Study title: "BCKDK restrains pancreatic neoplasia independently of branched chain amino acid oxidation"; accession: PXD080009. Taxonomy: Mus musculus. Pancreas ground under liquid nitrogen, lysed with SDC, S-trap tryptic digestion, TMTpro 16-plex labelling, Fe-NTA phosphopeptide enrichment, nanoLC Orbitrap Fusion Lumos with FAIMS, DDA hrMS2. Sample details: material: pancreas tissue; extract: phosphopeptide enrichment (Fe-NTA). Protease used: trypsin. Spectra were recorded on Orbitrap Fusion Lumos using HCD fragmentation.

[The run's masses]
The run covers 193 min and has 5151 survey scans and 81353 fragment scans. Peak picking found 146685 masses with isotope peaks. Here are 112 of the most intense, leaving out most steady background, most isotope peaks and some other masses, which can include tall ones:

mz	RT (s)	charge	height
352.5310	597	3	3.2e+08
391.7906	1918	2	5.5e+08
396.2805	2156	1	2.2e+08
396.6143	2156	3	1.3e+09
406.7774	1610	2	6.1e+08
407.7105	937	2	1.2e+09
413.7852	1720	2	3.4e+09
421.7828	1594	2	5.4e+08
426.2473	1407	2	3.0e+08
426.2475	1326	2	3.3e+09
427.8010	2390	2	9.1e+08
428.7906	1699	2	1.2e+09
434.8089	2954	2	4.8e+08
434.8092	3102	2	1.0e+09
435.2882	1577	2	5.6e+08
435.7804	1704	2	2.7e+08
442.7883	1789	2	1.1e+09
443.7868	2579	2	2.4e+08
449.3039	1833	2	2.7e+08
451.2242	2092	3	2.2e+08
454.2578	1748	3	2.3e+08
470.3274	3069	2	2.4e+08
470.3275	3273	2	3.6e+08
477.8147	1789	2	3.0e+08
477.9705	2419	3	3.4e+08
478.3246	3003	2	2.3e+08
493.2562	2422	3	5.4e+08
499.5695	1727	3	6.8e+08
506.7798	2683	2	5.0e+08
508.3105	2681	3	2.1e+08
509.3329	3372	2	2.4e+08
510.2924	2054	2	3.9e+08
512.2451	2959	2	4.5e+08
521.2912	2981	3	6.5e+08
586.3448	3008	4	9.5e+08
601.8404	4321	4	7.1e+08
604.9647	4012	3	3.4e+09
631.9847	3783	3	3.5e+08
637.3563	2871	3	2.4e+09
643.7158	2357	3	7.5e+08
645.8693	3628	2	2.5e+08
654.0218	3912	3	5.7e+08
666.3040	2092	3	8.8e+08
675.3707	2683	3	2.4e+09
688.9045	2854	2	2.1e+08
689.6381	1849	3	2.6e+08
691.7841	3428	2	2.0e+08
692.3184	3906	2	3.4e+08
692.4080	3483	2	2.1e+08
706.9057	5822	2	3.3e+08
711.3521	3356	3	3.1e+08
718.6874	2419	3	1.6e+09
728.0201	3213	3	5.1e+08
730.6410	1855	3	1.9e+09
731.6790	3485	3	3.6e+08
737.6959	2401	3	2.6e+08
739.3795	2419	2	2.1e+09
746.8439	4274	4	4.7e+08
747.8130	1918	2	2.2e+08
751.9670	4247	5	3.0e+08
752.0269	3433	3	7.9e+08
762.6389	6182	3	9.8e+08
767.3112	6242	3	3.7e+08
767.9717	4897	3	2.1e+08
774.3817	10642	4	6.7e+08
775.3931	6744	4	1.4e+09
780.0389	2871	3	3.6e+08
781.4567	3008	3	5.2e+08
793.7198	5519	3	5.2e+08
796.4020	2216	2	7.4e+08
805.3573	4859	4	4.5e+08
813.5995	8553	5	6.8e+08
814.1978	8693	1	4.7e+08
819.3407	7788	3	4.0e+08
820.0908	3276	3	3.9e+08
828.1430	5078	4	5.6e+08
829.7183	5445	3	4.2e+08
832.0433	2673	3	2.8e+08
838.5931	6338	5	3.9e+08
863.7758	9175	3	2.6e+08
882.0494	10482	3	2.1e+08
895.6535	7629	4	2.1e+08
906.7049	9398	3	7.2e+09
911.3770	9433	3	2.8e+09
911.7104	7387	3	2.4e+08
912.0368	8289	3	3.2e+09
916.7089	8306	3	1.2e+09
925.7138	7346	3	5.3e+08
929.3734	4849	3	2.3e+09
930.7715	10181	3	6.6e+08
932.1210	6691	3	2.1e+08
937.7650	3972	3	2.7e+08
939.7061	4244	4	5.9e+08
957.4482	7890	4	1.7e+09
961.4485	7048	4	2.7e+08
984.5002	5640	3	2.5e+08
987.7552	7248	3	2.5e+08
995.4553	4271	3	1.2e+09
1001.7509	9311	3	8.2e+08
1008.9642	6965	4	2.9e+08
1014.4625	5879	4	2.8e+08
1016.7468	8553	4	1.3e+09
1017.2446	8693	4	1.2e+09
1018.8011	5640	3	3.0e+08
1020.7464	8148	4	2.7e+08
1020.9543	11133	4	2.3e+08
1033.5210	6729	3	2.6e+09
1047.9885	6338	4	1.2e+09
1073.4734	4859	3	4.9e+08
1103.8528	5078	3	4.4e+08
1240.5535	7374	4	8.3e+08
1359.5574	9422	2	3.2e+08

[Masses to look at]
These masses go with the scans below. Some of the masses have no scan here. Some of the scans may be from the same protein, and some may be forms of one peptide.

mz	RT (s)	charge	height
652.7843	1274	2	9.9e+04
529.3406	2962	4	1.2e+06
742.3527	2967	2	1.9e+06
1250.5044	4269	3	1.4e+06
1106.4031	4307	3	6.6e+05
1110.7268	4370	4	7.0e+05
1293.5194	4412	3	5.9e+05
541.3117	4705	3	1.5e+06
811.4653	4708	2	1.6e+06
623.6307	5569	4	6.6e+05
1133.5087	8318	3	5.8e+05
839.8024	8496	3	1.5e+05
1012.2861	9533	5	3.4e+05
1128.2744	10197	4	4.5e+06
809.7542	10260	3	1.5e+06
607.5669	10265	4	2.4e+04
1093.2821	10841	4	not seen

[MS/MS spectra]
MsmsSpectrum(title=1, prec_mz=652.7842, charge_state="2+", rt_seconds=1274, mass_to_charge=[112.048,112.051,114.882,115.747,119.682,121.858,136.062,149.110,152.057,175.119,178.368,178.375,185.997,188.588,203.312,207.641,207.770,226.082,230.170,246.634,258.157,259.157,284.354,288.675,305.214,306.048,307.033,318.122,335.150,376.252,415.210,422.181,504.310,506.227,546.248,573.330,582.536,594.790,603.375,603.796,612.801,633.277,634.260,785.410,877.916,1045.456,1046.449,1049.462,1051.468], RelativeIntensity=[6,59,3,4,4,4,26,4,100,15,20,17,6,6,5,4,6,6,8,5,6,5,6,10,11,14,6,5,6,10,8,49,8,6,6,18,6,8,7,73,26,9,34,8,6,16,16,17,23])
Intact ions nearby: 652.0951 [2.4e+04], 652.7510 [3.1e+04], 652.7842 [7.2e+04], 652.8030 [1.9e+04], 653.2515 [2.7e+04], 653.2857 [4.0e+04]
Peptide call: (+304.21)-AQS(+79.97)PDSC(+57.02)R, probability 0.99
From: Zinc finger MYND domain-containing protein 11 (Zmynd11, D3YY86)
Identified fragments: [(603.80, "prec-H3PO4^2+"), (422.18, "y3"), (634.26, "y5"), (573.33, "b3-H3PO4"), (175.12, "y1"), (305.21, "intact tag"), (376.25, "b1"), (504.31, "b2"), (785.41, "b5-H3PO4"), (335.15, "y2"), (318.12, "y2-NH3")]

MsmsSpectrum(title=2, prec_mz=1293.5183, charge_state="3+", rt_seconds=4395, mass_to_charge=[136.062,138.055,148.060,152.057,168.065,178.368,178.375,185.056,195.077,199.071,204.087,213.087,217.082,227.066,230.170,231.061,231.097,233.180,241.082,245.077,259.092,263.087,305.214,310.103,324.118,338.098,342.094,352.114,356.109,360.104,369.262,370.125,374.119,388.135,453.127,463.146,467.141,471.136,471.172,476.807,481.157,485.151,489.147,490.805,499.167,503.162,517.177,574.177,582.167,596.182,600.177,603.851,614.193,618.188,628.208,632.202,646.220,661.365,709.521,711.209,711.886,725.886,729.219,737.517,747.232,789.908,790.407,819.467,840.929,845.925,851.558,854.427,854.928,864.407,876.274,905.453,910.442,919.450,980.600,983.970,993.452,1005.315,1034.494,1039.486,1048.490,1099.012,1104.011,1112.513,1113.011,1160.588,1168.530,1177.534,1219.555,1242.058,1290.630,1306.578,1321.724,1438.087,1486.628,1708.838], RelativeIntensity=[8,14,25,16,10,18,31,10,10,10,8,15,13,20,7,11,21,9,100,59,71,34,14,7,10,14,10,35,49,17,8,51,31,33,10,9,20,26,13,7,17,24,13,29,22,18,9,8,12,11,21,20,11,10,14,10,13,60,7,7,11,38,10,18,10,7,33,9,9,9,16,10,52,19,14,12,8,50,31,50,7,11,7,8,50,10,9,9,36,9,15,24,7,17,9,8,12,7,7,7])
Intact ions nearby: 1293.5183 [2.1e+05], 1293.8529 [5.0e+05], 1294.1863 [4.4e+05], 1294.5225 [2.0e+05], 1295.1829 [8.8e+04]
Peptide call: (+304.21)-K(+304.21)NEPEDEEEEEEEEEEEDDEEEEEDE, probability 0.99
From: High mobility group protein B2 (Hmgb2, P30681)
Identified fragments: [(241.08, "EE-H2O internal"), (259.09, "EE internal"), (661.37, "b6^2+"), (245.08, "y2-H2O"), (854.93, "b9^2+"), (370.13, "EEE-H2O internal"), (919.45, "b10^2+"), (983.97, "b11^2+"), (1048.49, "b12^2+"), (725.89, "b7^2+"), (1113.01, "b13^2+"), (263.09, "y2"), (388.14, "EEE internal"), (790.41, "b8^2+"), (980.60, "b3"), (374.12, "y3-H2O"), (490.81, "b3^2+"), (148.06, "y1"), (1177.53, "b14^2+"), (231.10, "EE-CO internal"), (603.85, "b5^2+"), (503.16, "y4-H2O"), (737.52, "b1"), (1242.06, "b15^2+"), (360.10, "EDD internal"), (851.56, "b2"), (1168.53, "b14-H2O^2+"), (305.21, "intact tag"), (471.17, "EPED internal"), (489.15, "EEDD internal"), (1321.72, "b6"), (1005.32, "y8-H2O"), (231.06, "DD internal"), (632.20, "y5-H2O"), (342.09, "EDD-H2O internal"), (1104.01, "b13-H2O^2+"), (845.93, "b9-H2O^2+"), (517.18, "EEEE internal"), (369.26, "b1^2+"), (1306.58, "b16^2+"), (1039.49, "b12-H2O^2+"), (910.44, "b10-H2O^2+"), (709.52, "a1"), (1708.84, "b9")]

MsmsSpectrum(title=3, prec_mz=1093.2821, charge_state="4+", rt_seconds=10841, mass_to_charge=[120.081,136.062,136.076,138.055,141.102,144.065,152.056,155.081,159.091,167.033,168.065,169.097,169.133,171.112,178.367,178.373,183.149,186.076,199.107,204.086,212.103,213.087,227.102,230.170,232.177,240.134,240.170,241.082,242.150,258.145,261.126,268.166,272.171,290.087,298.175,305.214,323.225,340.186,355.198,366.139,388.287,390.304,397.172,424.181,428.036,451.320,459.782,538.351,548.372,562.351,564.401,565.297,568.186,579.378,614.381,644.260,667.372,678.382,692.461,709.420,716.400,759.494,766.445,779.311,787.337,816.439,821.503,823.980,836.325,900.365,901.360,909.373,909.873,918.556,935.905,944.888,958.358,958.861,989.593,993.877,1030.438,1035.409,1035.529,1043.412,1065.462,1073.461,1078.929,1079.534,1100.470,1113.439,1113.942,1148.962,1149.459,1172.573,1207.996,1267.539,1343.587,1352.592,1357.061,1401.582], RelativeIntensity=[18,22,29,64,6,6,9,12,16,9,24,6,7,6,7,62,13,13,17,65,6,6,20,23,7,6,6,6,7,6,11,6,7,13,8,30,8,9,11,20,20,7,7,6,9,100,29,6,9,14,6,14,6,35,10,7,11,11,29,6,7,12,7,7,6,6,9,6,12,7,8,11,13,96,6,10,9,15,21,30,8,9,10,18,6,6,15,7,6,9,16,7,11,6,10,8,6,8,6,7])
Peptide call: (+304.21)-ARDS(+79.97)DDENGPDDEDAVASAVGC(+57.02)LGPLSGLLAPELQK(+304.21), probability 0.90
From: TBC1 domain family member 30 (Tbc1d30, Q69ZT9)
Identified fragments: [(451.32, "y1"), (918.56, "y5"), (579.38, "y2"), (305.21, "intact tag"), (993.88, "b15^2+"), (692.46, "y3"), (459.78, "y5^2+"), (989.59, "y6"), (1043.41, "b16^2+"), (1113.94, "b18-NH3^2+"), (958.86, "b14^2+ 13C"), (1078.93, "b17^2+"), (562.35, "y2-NH3"), (909.87, "b14-H3PO4^2+ 13C"), (836.33, "b12^2+"), (1149.46, "b19-NH3^2+"), (355.20, "GPLS internal"), (909.37, "b14-H3PO4^2+"), (944.89, "b15-H3PO4^2+"), (821.50, "y4"), (958.36, "b14^2+"), (340.19, "PEL internal"), (1113.44, "b18-H2O^2+"), (298.18, "PLS internal"), (644.26, "b8^2+"), (716.40, "b4-H3PO4"), (1148.96, "b19-H2O^2+"), (242.15, "AVA internal"), (1073.46, "b18-H3PO4^2+"), (787.34, "b12-H3PO4^2+"), (258.15, "VAS internal"), (268.17, "LGP internal"), (240.13, "VAS-H2O internal")]

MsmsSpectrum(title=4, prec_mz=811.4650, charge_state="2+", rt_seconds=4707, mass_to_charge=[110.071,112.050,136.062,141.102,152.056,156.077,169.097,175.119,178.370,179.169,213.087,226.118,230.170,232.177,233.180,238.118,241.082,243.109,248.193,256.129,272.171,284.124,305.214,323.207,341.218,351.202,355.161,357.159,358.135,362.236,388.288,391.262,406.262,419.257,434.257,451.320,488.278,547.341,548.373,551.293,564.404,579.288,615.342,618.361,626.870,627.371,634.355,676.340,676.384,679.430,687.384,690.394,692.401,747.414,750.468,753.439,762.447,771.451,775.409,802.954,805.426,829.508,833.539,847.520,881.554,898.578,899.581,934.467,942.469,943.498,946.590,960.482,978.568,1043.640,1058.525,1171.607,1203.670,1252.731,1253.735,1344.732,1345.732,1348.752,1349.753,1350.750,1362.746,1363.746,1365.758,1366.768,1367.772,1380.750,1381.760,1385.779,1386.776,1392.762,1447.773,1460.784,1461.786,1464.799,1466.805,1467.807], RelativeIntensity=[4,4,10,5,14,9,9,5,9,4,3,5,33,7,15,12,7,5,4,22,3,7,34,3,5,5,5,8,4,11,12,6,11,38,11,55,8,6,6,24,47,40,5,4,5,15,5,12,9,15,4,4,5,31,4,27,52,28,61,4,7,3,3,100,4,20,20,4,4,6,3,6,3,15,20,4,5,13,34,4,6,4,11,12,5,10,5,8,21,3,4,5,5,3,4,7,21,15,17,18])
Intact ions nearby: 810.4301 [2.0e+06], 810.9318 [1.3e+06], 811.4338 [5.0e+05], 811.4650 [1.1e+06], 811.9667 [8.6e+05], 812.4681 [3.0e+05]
Peptide call: (+304.21)-NC(+57.02)PVPADLK(+304.21), probability 0.99
From: Syncollin (Sycn, Q8VCK7)
Identified fragments: [(847.52, "y5"), (775.41, "b4"), (451.32, "y1"), (564.40, "y2"), (579.29, "b2"), (419.26, "b1"), (305.21, "intact tag"), (747.41, "a4"), (551.29, "a2"), (1058.53, "b7"), (679.43, "y3"), (1043.64, "y7"), (676.34, "b3"), (357.16, "C(+57.02)PV internal"), (284.12, "PAD internal"), (943.50, "b6"), (391.26, "a1"), (1203.67, "y8"), (1171.61, "b8"), (802.95, "prec-NH3^2+"), (750.47, "y4"), (946.59, "y6"), (829.51, "y5-H2O")]

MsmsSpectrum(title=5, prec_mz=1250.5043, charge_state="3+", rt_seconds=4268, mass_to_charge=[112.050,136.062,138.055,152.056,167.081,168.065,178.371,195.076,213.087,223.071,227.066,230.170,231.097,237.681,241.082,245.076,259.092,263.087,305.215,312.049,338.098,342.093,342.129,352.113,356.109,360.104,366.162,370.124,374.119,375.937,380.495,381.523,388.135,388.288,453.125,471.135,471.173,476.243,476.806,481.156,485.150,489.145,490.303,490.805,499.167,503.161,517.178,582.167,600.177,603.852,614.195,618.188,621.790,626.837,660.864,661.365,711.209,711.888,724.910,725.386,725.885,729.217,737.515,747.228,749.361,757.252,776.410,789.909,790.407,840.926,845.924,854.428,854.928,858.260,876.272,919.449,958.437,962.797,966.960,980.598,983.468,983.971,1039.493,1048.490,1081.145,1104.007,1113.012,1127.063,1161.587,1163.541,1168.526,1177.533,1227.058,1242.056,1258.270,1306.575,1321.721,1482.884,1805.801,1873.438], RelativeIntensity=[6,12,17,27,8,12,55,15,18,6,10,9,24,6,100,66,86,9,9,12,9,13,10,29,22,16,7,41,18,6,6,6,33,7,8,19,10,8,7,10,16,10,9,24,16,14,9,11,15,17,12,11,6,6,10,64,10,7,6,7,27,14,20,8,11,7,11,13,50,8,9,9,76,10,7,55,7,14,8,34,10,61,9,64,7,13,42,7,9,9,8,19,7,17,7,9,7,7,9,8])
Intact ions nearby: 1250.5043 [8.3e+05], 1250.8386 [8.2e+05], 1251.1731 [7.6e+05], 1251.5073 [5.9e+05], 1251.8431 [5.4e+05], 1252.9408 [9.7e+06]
Compared with scan 2, the neutral mass is about 129.04 Da lighter. Recurring here: scan 2's b9^2+, b10^2+, b11^2+, b12^2+, b13^2+, b14^2+, b15^2+ and b16^2+.
Peptide call: (+304.21)-K(+304.21)NEPEDEEEEEEEEEEEDDEEEEED, probability 0.99
From: High mobility group protein B2 (Hmgb2, P30681)
Identified fragments: [(241.08, "EE-H2O internal"), (259.09, "EE internal"), (854.93, "b9^2+"), (245.08, "y2-H2O"), (661.37, "b6^2+"), (1048.49, "b12^2+"), (983.97, "b11^2+"), (919.45, "b10^2+"), (790.41, "b8^2+"), (1113.01, "b13^2+"), (370.12, "EEE-H2O internal"), (980.60, "b3"), (388.14, "EEE internal"), (725.89, "b7^2+"), (490.81, "b3^2+"), (231.10, "EE-CO internal"), (737.52, "b1"), (1177.53, "b14^2+"), (374.12, "y3-H2O"), (1242.06, "b15^2+"), (603.85, "b5^2+"), (360.10, "EDD internal"), (503.16, "y4-H2O"), (342.09, "EDD-H2O internal"), (1104.01, "b13-H2O^2+"), (471.17, "EPED internal"), (489.15, "EEDD internal"), (342.13, "PED internal"), (845.92, "b9-H2O^2+"), (305.22, "intact tag"), (517.18, "EEEE internal"), (263.09, "y2"), (1306.58, "b16^2+"), (1039.49, "b12-H2O^2+"), (1168.53, "b14-H2O^2+"), (1321.72, "b6"), (876.27, "y7-H2O")]

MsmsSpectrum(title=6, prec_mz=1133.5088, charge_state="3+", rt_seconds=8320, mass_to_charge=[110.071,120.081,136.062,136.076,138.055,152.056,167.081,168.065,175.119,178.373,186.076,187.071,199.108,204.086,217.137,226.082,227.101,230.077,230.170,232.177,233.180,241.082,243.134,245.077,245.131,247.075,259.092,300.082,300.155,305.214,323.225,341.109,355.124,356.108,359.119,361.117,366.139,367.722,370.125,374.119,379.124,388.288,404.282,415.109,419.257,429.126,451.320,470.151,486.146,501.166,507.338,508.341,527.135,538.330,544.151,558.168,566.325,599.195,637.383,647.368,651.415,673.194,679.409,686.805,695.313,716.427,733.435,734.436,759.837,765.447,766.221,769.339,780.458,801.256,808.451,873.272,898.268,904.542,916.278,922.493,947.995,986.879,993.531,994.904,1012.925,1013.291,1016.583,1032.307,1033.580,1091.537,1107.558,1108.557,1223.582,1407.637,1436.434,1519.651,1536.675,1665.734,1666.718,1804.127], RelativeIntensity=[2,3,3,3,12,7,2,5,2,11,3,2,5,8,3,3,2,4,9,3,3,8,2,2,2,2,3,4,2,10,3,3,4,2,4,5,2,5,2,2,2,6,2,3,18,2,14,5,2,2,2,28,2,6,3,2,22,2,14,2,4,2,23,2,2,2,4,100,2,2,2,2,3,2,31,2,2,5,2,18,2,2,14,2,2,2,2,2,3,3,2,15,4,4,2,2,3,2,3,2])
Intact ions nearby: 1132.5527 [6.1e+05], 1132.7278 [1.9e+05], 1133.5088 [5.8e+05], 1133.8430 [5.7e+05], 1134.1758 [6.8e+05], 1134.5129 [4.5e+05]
Peptide call: (+304.21)-NFLENADDS(+79.97)DEEENDMIEGIPEGK(+304.21), probability 0.99
From: Striatin-3 (Strn3, Q9ERG2)
Identified fragments: [(734.44, "y4"), (808.45, "b4"), (508.34, "y2"), (679.41, "b3"), (566.33, "b2"), (922.49, "b5"), (419.26, "b1"), (1108.56, "b7"), (637.38, "y3"), (993.53, "b6"), (451.32, "y1"), (305.21, "intact tag"), (241.08, "EE-H2O internal"), (538.33, "a2"), (367.72, "y4^2+"), (904.54, "y6"), (199.11, "PE-CO internal"), (361.12, "NDM internal"), (359.12, "END internal"), (1407.64, "b10-H3PO4"), (1223.58, "b8"), (651.42, "a3"), (230.08, "ND internal"), (259.09, "EE internal"), (120.08, "immonium F"), (1033.58, "y7"), (341.11, "END-H2O internal"), (1536.68, "b11-H3PO4"), (780.46, "a4"), (217.14, "MI-CO internal"), (1091.54, "b7-NH3"), (243.13, "LE internal"), (245.08, "DE internal"), (247.08, "DM internal"), (227.10, "PE internal"), (716.43, "y4-H2O"), (374.12, "DEE internal"), (300.16, "IEG internal"), (245.13, "MI internal"), (187.07, "AD internal"), (356.11, "DEE-H2O internal")]

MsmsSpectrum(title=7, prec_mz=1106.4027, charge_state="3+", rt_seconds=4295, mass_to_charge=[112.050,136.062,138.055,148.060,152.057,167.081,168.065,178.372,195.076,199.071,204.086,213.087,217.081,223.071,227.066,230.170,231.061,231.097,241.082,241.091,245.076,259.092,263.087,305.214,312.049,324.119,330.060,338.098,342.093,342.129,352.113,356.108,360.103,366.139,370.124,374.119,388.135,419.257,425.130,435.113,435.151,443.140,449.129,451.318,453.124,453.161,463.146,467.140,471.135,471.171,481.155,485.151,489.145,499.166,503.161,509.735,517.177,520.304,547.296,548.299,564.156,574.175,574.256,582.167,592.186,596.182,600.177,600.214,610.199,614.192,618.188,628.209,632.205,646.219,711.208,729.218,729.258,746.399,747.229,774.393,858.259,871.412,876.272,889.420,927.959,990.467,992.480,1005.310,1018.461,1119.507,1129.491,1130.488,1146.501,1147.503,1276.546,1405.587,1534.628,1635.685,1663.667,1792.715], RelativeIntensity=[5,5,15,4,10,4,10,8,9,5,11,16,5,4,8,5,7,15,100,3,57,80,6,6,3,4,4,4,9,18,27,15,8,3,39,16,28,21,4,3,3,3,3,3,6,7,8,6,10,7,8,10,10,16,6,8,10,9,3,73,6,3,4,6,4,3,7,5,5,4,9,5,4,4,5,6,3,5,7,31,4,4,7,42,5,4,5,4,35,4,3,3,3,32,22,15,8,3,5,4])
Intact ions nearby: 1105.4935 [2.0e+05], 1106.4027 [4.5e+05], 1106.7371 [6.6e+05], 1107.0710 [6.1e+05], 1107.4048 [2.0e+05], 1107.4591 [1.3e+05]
Against scan 5, the neutral mass is about 432.30 Da lighter. Shared peaks include that scan's y2. Moved by the same mass: that scan's b3 to 548.30 (b2 here), b6 to 889.42 (b5 here).
Peptide call: (+304.21)-NEPEDEEEEEEEEEEEDDEEEEED, probability 0.99
From: High mobility group protein B2 (Hmgb2, P30681)
Identified fragments: [(548.30, "b2"), (245.08, "y2-H2O"), (889.42, "b5"), (370.12, "EEE-H2O internal"), (1018.46, "b6"), (1147.50, "b7"), (774.39, "b4"), (388.14, "EEE internal"), (1276.55, "b8"), (419.26, "b1"), (342.13, "PED internal"), (374.12, "y3-H2O"), (1405.59, "b9"), (517.18, "EEEE internal"), (489.15, "EEDD internal"), (520.30, "a2"), (342.09, "EDD-H2O internal"), (360.10, "EDD internal"), (1534.63, "b10"), (471.17, "EPED internal"), (876.27, "y7-H2O"), (503.16, "y4-H2O"), (305.21, "intact tag"), (263.09, "y2"), (746.40, "a4"), (1663.67, "b11"), (600.21, "PEDEE internal"), (324.12, "PED-H2O internal"), (990.47, "a6"), (632.21, "y5-H2O"), (871.41, "b5-H2O"), (1792.72, "b12"), (1119.51, "a7"), (1130.49, "b7-H2O 13C"), (1129.49, "b7-H2O"), (729.26, "PEDEEE internal"), (1635.69, "a11")]

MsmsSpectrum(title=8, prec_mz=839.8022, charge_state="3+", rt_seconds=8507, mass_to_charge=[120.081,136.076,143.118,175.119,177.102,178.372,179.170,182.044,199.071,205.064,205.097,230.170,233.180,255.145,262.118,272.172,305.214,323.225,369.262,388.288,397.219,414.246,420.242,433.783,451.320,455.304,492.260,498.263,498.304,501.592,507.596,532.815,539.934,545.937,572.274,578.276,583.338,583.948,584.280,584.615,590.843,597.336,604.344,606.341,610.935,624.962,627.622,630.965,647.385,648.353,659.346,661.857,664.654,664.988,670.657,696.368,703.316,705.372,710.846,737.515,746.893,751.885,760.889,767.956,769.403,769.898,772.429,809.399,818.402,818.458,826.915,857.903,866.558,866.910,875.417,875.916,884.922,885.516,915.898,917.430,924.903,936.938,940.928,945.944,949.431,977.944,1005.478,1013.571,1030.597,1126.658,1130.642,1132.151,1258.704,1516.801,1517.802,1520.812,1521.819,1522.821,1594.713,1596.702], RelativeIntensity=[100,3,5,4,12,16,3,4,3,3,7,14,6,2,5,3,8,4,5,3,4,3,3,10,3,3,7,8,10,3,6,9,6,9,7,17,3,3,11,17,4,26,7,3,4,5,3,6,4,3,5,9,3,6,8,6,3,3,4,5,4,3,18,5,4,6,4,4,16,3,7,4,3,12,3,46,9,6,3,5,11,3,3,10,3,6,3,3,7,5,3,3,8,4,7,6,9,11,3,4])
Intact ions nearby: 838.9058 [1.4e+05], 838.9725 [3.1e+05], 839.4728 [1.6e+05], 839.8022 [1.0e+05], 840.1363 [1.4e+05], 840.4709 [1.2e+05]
Peptide call: (+304.21)-SK(+304.21)SEAS(+79.97)LLQLLSGTPAAR, probability 0.60; (+304.21)-SK(+304.21)S(+79.97)EASLLQLLSGTPAAR, probability 0.15; (+304.21)-S(+79.97)K(+304.21)SEASLLQLLSGTPAAR, probability 0.15
From: Pleckstrin homology domain-containing family G member 5 (Plekhg5, Q66T02)
Identified fragments (first sequence): [(305.21, "intact tag"), (498.26, "y5-NH3"), (696.37, "b7^2+"), (885.52, "y9"), (659.35, "y7"), (767.96, "b9-H3PO4^2+"), (1126.66, "y11"), (772.43, "y8"), (397.22, "y4-NH3"), (175.12, "y1"), (647.39, "b7-H3PO4^2+"), (590.84, "b6-H3PO4^2+"), (414.25, "y4"), (1013.57, "y10")]

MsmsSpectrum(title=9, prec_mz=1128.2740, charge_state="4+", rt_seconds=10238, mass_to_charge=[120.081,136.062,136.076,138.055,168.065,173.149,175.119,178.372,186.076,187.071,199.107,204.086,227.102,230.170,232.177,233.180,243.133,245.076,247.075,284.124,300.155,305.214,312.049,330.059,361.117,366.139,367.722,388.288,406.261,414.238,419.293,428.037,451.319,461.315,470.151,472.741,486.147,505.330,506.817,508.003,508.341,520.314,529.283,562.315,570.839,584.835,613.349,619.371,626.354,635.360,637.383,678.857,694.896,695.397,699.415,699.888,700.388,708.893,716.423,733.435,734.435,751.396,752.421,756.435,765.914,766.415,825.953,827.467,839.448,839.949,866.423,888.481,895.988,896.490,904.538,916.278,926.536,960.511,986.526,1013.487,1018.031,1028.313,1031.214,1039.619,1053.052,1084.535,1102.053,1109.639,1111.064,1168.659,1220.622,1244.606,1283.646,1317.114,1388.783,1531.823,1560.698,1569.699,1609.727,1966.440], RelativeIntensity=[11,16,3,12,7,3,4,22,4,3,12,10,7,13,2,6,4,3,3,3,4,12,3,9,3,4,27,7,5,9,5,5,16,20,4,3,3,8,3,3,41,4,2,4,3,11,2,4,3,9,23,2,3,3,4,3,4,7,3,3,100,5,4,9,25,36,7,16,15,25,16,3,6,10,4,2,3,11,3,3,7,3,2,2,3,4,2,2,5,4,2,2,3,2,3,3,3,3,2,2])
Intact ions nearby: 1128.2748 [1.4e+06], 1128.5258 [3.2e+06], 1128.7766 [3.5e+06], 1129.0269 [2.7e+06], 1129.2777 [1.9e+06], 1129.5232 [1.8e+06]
Against scan 6, this peptide measures about 1111.56 Da heavier. The peaks in common include scan 6's y1, y2, y3, y4, y4^2+ and y6.
Peptide call: (+304.21)-RPPGDVLETFNFLENADDS(+79.97)DEEENDMIEGIPEGK(+304.21), probability 0.99
From: Striatin-3 (Strn3, Q9ERG2)
Identified fragments: [(734.44, "y4"), (508.34, "y2"), (766.42, "b11^2+ 13C"), (367.72, "y4^2+"), (839.95, "b12^2+ 13C"), (765.91, "b11^2+"), (637.38, "y3"), (461.32, "b1"), (451.32, "y1"), (827.47, "b5"), (839.45, "b12^2+"), (305.21, "intact tag"), (199.11, "PE-CO internal"), (584.84, "b8^2+"), (960.51, "b14^2+"), (120.08, "immonium F"), (896.49, "b13^2+ 13C"), (414.24, "b5^2+"), (635.36, "b9^2+"), (227.10, "PE internal"), (708.89, "b10^2+"), (895.99, "b13^2+"), (904.54, "y6"), (700.39, "b10-H2O^2+ 13C"), (300.16, "IEG internal"), (619.37, "y3-H2O"), (243.13, "LE internal"), (520.31, "b7^2+"), (1168.66, "b8"), (361.12, "NDM internal"), (699.89, "b10-H2O^2+"), (716.42, "y4-H2O"), (284.12, "PEG internal"), (626.35, "b9-H2O^2+"), (1053.05, "b16^2+"), (926.54, "b6"), (187.07, "AD internal"), (245.08, "DE internal"), (247.08, "DM internal"), (1039.62, "b7"), (1102.05, "b17-NH3^2+")]

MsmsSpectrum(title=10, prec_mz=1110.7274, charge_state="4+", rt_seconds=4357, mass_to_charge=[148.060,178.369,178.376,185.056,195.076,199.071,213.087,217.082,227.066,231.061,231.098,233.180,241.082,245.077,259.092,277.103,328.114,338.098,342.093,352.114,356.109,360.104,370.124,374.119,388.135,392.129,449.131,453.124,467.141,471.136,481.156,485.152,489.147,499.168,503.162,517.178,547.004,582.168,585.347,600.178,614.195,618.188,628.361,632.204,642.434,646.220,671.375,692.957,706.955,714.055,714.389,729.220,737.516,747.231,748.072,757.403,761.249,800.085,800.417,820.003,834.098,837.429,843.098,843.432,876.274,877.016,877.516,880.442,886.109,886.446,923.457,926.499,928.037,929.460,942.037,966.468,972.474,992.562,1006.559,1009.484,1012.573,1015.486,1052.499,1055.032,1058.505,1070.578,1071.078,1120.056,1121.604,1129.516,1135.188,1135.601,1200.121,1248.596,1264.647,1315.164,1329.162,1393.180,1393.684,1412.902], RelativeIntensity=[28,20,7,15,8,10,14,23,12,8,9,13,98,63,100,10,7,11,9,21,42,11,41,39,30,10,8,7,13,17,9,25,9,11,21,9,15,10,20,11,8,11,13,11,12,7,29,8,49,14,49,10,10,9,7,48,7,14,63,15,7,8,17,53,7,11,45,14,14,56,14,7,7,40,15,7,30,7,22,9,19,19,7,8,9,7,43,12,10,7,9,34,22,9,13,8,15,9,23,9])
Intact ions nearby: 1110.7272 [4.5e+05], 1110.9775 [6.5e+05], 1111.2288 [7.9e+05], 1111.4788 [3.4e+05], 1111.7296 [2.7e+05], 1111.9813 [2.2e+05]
Against scan 2, this peptide measures about 561.35 Da heavier. The peaks in common include that scan's b1 and y1. Moved by the same mass, divided by the ion's charge: that scan's b2 to 1412.90 (b4 here), b6^2+ to 942.04 (b8^2+ here), b7^2+ to 1006.56 (b9^2+ here), b8^2+ to 1071.08 (b10^2+ here), b9^2+ to 1135.60 (b11^2+ here).
Peptide call: (+304.21)-K(+304.21)K(+304.21)NEPEDEEEEEEEEEEEDDEEEEEDEE, probability 0.99
From: High mobility group protein B2 (Hmgb2, P30681)
Identified fragments: [(259.09, "y2-H2O"), (245.08, "ED internal"), (800.42, "b12^3+"), (886.45, "b14^3+"), (843.43, "b13^3+"), (706.96, "b4^2+"), (714.39, "b10^3+"), (757.40, "b11^3+"), (877.52, "b7^2+"), (1071.08, "b10^2+"), (370.12, "EEE-H2O internal"), (929.46, "b15^3+"), (374.12, "y3-H2O"), (1135.60, "b11^2+"), (388.14, "EEE internal"), (972.47, "b16^3+"), (671.38, "b9^3+"), (148.06, "y1"), (217.08, "ED-CO internal"), (1393.68, "b15^2+"), (1200.12, "b12^2+"), (1006.56, "b9^2+"), (503.16, "y4-H2O"), (585.35, "b7^3+"), (1015.49, "b17^3+"), (1329.16, "b14^2+"), (547.00, "b6^3+"), (820.00, "b6^2+"), (942.04, "b8^2+"), (628.36, "b8^3+"), (1264.65, "b13^2+"), (227.07, "ED-H2O internal"), (642.43, "b3^2+"), (632.20, "y5-H2O"), (360.10, "EDD internal"), (737.52, "b1"), (277.10, "y2"), (392.13, "y3"), (1135.19, "b20^3+"), (517.18, "EEEE internal"), (342.09, "EDD-H2O internal"), (489.15, "EEDD internal"), (1058.51, "b18^3+"), (1412.90, "b4"), (231.06, "DD internal"), (761.25, "y6-H2O")]

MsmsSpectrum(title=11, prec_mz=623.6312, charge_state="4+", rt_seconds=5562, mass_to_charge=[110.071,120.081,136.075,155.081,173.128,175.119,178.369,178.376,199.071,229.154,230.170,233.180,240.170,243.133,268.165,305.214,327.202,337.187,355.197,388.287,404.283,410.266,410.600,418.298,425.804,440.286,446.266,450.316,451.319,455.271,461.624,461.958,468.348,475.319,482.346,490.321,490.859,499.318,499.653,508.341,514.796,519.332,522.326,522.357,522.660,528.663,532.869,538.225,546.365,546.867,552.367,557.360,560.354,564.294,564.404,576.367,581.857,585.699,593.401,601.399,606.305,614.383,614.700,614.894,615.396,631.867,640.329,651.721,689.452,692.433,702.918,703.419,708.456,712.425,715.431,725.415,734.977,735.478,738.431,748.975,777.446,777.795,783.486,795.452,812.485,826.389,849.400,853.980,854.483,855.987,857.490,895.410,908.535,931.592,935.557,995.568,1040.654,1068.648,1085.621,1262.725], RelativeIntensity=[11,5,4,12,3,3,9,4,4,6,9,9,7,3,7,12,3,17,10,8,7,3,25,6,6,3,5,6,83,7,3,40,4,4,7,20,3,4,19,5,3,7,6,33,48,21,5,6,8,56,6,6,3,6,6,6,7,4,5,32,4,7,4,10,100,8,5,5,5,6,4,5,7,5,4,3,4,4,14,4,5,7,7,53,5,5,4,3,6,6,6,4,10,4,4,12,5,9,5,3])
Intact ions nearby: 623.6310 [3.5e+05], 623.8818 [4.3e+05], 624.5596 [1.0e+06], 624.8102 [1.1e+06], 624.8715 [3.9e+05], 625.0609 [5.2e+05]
Peptide call: (+304.21)-IK(+304.21)IEHPGLSIGDTAK(+304.21), probability 0.99
From: High mobility group protein B2 (Hmgb2, P30681)
Identified fragments: [(615.40, "b5^2+"), (451.32, "y1"), (546.87, "b4^2+"), (795.45, "y5"), (461.96, "b7^3+"), (522.36, "y2"), (410.60, "b5^3+"), (528.66, "b9^3+"), (499.65, "b8^3+"), (738.43, "y4"), (305.21, "intact tag"), (995.57, "y7"), (155.08, "PG internal"), (110.07, "immonium H"), (355.20, "PGLS internal"), (908.54, "y6"), (631.87, "y10^2+"), (268.17, "PGL internal"), (783.49, "b9-H2O^2+"), (482.35, "b3^2+"), (425.80, "b2^2+"), (418.30, "b1"), (692.43, "b7^2+"), (777.45, "y5-H2O"), (748.98, "b8^2+"), (243.13, "IE internal"), (1262.73, "y10")]

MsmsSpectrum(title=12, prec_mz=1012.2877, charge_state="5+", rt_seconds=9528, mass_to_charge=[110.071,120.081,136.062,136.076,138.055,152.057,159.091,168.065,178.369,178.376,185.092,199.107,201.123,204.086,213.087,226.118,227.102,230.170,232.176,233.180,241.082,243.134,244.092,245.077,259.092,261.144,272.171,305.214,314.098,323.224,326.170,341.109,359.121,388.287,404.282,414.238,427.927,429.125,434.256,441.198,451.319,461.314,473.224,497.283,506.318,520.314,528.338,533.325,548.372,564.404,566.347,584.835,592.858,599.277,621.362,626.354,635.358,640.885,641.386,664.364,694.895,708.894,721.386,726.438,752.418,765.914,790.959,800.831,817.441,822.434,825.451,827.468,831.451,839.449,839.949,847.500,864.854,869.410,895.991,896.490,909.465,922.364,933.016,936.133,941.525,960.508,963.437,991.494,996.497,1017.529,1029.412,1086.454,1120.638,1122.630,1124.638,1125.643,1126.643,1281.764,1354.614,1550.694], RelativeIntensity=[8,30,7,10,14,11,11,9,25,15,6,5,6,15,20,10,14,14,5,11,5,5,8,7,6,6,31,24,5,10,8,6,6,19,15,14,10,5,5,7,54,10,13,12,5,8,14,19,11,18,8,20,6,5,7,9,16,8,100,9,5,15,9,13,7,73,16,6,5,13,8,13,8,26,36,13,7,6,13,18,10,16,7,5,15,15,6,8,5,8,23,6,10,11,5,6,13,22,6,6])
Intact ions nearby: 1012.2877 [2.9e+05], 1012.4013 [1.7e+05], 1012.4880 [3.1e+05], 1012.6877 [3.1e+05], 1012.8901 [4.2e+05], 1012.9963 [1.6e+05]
Compared with scan 9, this peptide measures about 547.34 Da heavier. The peaks in common include scan 9's b8^2+, b9^2+, b10^2+, b11^2+, b12^2+, b13^2+, b14^2+ and y1. Moved by the same mass, divided by the ion's charge: that scan's y4 to 1281.76 (y6 here), y4^2+ to 641.39 (y6^2+ here).
Peptide call: (+304.21)-RPPGDVLETFNFLENADDS(+79.97)DEEENDMIEGIPEGK(+304.21)DK(+304.21), probability 0.99
From: Striatin-3 (Strn3, Q9ERG2)
Identified fragments: [(641.39, "y6^2+"), (765.91, "b11^2+"), (451.32, "y1"), (839.95, "b12^2+ 13C"), (120.08, "immonium F"), (839.45, "b12^2+"), (305.21, "intact tag"), (1281.76, "y6"), (584.84, "b8^2+"), (896.49, "b13^2+ 13C"), (635.36, "b9^2+"), (790.96, "y9^2+"), (708.89, "b10^2+"), (960.51, "b14^2+"), (414.24, "b5^2+"), (528.34, "y4^2+"), (227.10, "PE internal"), (895.99, "b13^2+"), (827.47, "b5"), (847.50, "y10^2+"), (726.44, "y8^2+"), (461.31, "b1"), (427.93, "y6^3+"), (626.35, "b9-H2O^2+"), (1017.53, "b15^2+"), (831.45, "PEGK(+304.21)D internal"), (520.31, "b7^2+"), (566.35, "y2"), (244.09, "EN internal"), (245.08, "DE internal"), (259.09, "EE internal"), (359.12, "END internal"), (592.86, "y5^2+"), (341.11, "END-H2O internal"), (243.13, "LE internal"), (199.11, "PE-CO internal"), (241.08, "EE-H2O internal")]

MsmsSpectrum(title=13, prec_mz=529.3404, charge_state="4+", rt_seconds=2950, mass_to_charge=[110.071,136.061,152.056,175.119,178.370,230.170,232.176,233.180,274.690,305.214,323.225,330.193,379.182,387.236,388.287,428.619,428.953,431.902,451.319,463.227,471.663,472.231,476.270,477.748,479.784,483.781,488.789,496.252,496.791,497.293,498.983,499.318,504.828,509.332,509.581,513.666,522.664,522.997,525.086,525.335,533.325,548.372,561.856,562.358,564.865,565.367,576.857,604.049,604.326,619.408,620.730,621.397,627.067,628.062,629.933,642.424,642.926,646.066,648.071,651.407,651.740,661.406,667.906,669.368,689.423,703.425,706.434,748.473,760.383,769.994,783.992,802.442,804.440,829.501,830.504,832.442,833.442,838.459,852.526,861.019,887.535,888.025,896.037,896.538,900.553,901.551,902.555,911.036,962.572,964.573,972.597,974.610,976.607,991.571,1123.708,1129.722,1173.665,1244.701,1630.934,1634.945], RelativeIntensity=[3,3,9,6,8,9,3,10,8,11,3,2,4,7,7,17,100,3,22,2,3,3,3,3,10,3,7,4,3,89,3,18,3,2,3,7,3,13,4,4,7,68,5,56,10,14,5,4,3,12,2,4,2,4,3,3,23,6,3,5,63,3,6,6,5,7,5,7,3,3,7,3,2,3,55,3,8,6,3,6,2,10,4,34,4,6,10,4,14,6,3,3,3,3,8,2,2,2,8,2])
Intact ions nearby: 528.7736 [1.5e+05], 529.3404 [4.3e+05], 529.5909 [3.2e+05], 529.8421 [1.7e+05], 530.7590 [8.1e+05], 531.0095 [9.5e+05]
Peptide call: (+304.21)-K(+304.21)K(+304.21)DPNAPK(+304.21), probability 0.98
From: High mobility group protein B2 (Hmgb2, P30681) (or a close relative)
Identified fragments: [(428.95, "b3^3+"), (548.37, "y2"), (830.50, "y5"), (642.93, "b3^2+"), (451.32, "y1"), (499.32, "b5^3+"), (523.00, "b6^3+"), (619.41, "y3"), (305.21, "intact tag"), (274.69, "y2^2+"), (783.99, "b6^2+"), (748.47, "b5^2+"), (689.42, "y7^2+"), (525.09, "prec-NH3^4+"), (525.34, "prec-NH3^4+ 13C")]

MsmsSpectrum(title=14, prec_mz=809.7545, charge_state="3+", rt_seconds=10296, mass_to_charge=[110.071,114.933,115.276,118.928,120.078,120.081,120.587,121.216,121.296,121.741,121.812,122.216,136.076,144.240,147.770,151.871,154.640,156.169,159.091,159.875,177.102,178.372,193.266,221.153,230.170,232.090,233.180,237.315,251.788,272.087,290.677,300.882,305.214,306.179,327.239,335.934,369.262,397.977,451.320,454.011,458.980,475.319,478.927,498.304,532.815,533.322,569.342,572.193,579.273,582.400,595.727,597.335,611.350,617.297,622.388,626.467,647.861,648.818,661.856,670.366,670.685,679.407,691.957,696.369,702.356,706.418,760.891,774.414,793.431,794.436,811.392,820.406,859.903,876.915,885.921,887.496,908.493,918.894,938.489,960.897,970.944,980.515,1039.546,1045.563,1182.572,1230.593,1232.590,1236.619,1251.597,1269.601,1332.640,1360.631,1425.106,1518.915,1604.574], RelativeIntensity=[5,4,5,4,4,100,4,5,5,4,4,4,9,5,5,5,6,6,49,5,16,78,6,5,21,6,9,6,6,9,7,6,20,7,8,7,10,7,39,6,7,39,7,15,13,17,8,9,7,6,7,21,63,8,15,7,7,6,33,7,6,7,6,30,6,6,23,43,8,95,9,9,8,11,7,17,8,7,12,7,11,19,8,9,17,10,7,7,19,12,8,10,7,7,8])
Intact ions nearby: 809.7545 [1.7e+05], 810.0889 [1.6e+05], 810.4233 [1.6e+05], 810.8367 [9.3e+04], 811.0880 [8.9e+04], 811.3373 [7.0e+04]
Peptide call: (+304.21)-GIFGDWSDSISALYC(+57.02)K(+304.21), probability 0.99
From: Syncollin (Sycn, Q8VCK7)
Identified fragments: [(120.08, "immonium F"), (794.44, "b5"), (611.35, "y2"), (159.09, "immonium W"), (774.41, "y3"), (451.32, "y1"), (475.32, "b2"), (305.21, "intact tag"), (980.52, "b6"), (1251.60, "b9-H2O"), (1182.57, "b8"), (887.50, "y4"), (622.39, "b3"), (1269.60, "b9"), (1045.56, "y6"), (136.08, "immonium Y"), (306.18, "y2^2+"), (679.41, "b4")]

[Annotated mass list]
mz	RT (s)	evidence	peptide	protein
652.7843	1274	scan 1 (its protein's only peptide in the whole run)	(+304.21)-AQS(+79.97)PDSC(+57.02)R	Zmynd11 (rests on one peptide)
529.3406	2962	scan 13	(+304.21)-K(+304.21)K(+304.21)DPNAPK(+304.21)	Hmgb2 (or a close relative)
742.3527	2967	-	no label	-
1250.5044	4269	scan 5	(+304.21)-K(+304.21)NEPEDEEEEEEEEEEEDDEEEEED	Hmgb2
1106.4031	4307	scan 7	(+304.21)-NEPEDEEEEEEEEEEEDDEEEEED	Hmgb2
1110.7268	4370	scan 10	(+304.21)-K(+304.21)K(+304.21)NEPEDEEEEEEEEEEEDDEEEEEDEE	Hmgb2
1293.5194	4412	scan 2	(+304.21)-K(+304.21)NEPEDEEEEEEEEEEEDDEEEEEDE	Hmgb2
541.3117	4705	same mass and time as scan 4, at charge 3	(+304.21)-NC(+57.02)PVPADLK(+304.21)	Sycn
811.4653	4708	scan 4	(+304.21)-NC(+57.02)PVPADLK(+304.21)	Sycn
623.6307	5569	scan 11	(+304.21)-IK(+304.21)IEHPGLSIGDTAK(+304.21)	Hmgb2
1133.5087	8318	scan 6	(+304.21)-NFLENADDS(+79.97)DEEENDMIEGIPEGK(+304.21)	Strn3
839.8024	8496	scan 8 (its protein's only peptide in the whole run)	(+304.21)-SK(+304.21)SEAS(+79.97)LLQLLSGTPAAR (site uncertain)	Plekhg5 (rests on one peptide)
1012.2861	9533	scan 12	(+304.21)-RPPGDVLETFNFLENADDS(+79.97)DEEENDMIEGIPEGK(+304.21)DK(+304.21)	Strn3
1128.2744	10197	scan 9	(+304.21)-RPPGDVLETFNFLENADDS(+79.97)DEEENDMIEGIPEGK(+304.21)	Strn3
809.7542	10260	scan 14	(+304.21)-GIFGDWSDSISALYC(+57.02)K(+304.21)	Sycn
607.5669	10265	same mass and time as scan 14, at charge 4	(+304.21)-GIFGDWSDSISALYC(+57.02)K(+304.21)	Sycn
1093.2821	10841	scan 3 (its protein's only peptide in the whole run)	(+304.21)-ARDS(+79.97)DDENGPDDEDAVASAVGC(+57.02)LGPLSGLLAPELQK(+304.21)	Tbc1d30 (rests on one peptide)

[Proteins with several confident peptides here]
- Scans 2, 5, 7, 10, 11 and 13: 6 peptides of High mobility group protein B2 (Hmgb2, P30681). These scans cover residues 89-96, 113-127 and 183-210 of its 210 residues. 1 of the peptides could also come from a close relative.
- Scans 4 and 14: 2 peptides of Syncollin (Sycn, Q8VCK7). These scans cover residues 22-30 and 117-132 of its 134 residues.
- Scans 6, 9 and 12: 3 peptides of Striatin-3 (Strn3, Q9ERG2). These scans cover residues 239-274 of its 796 residues.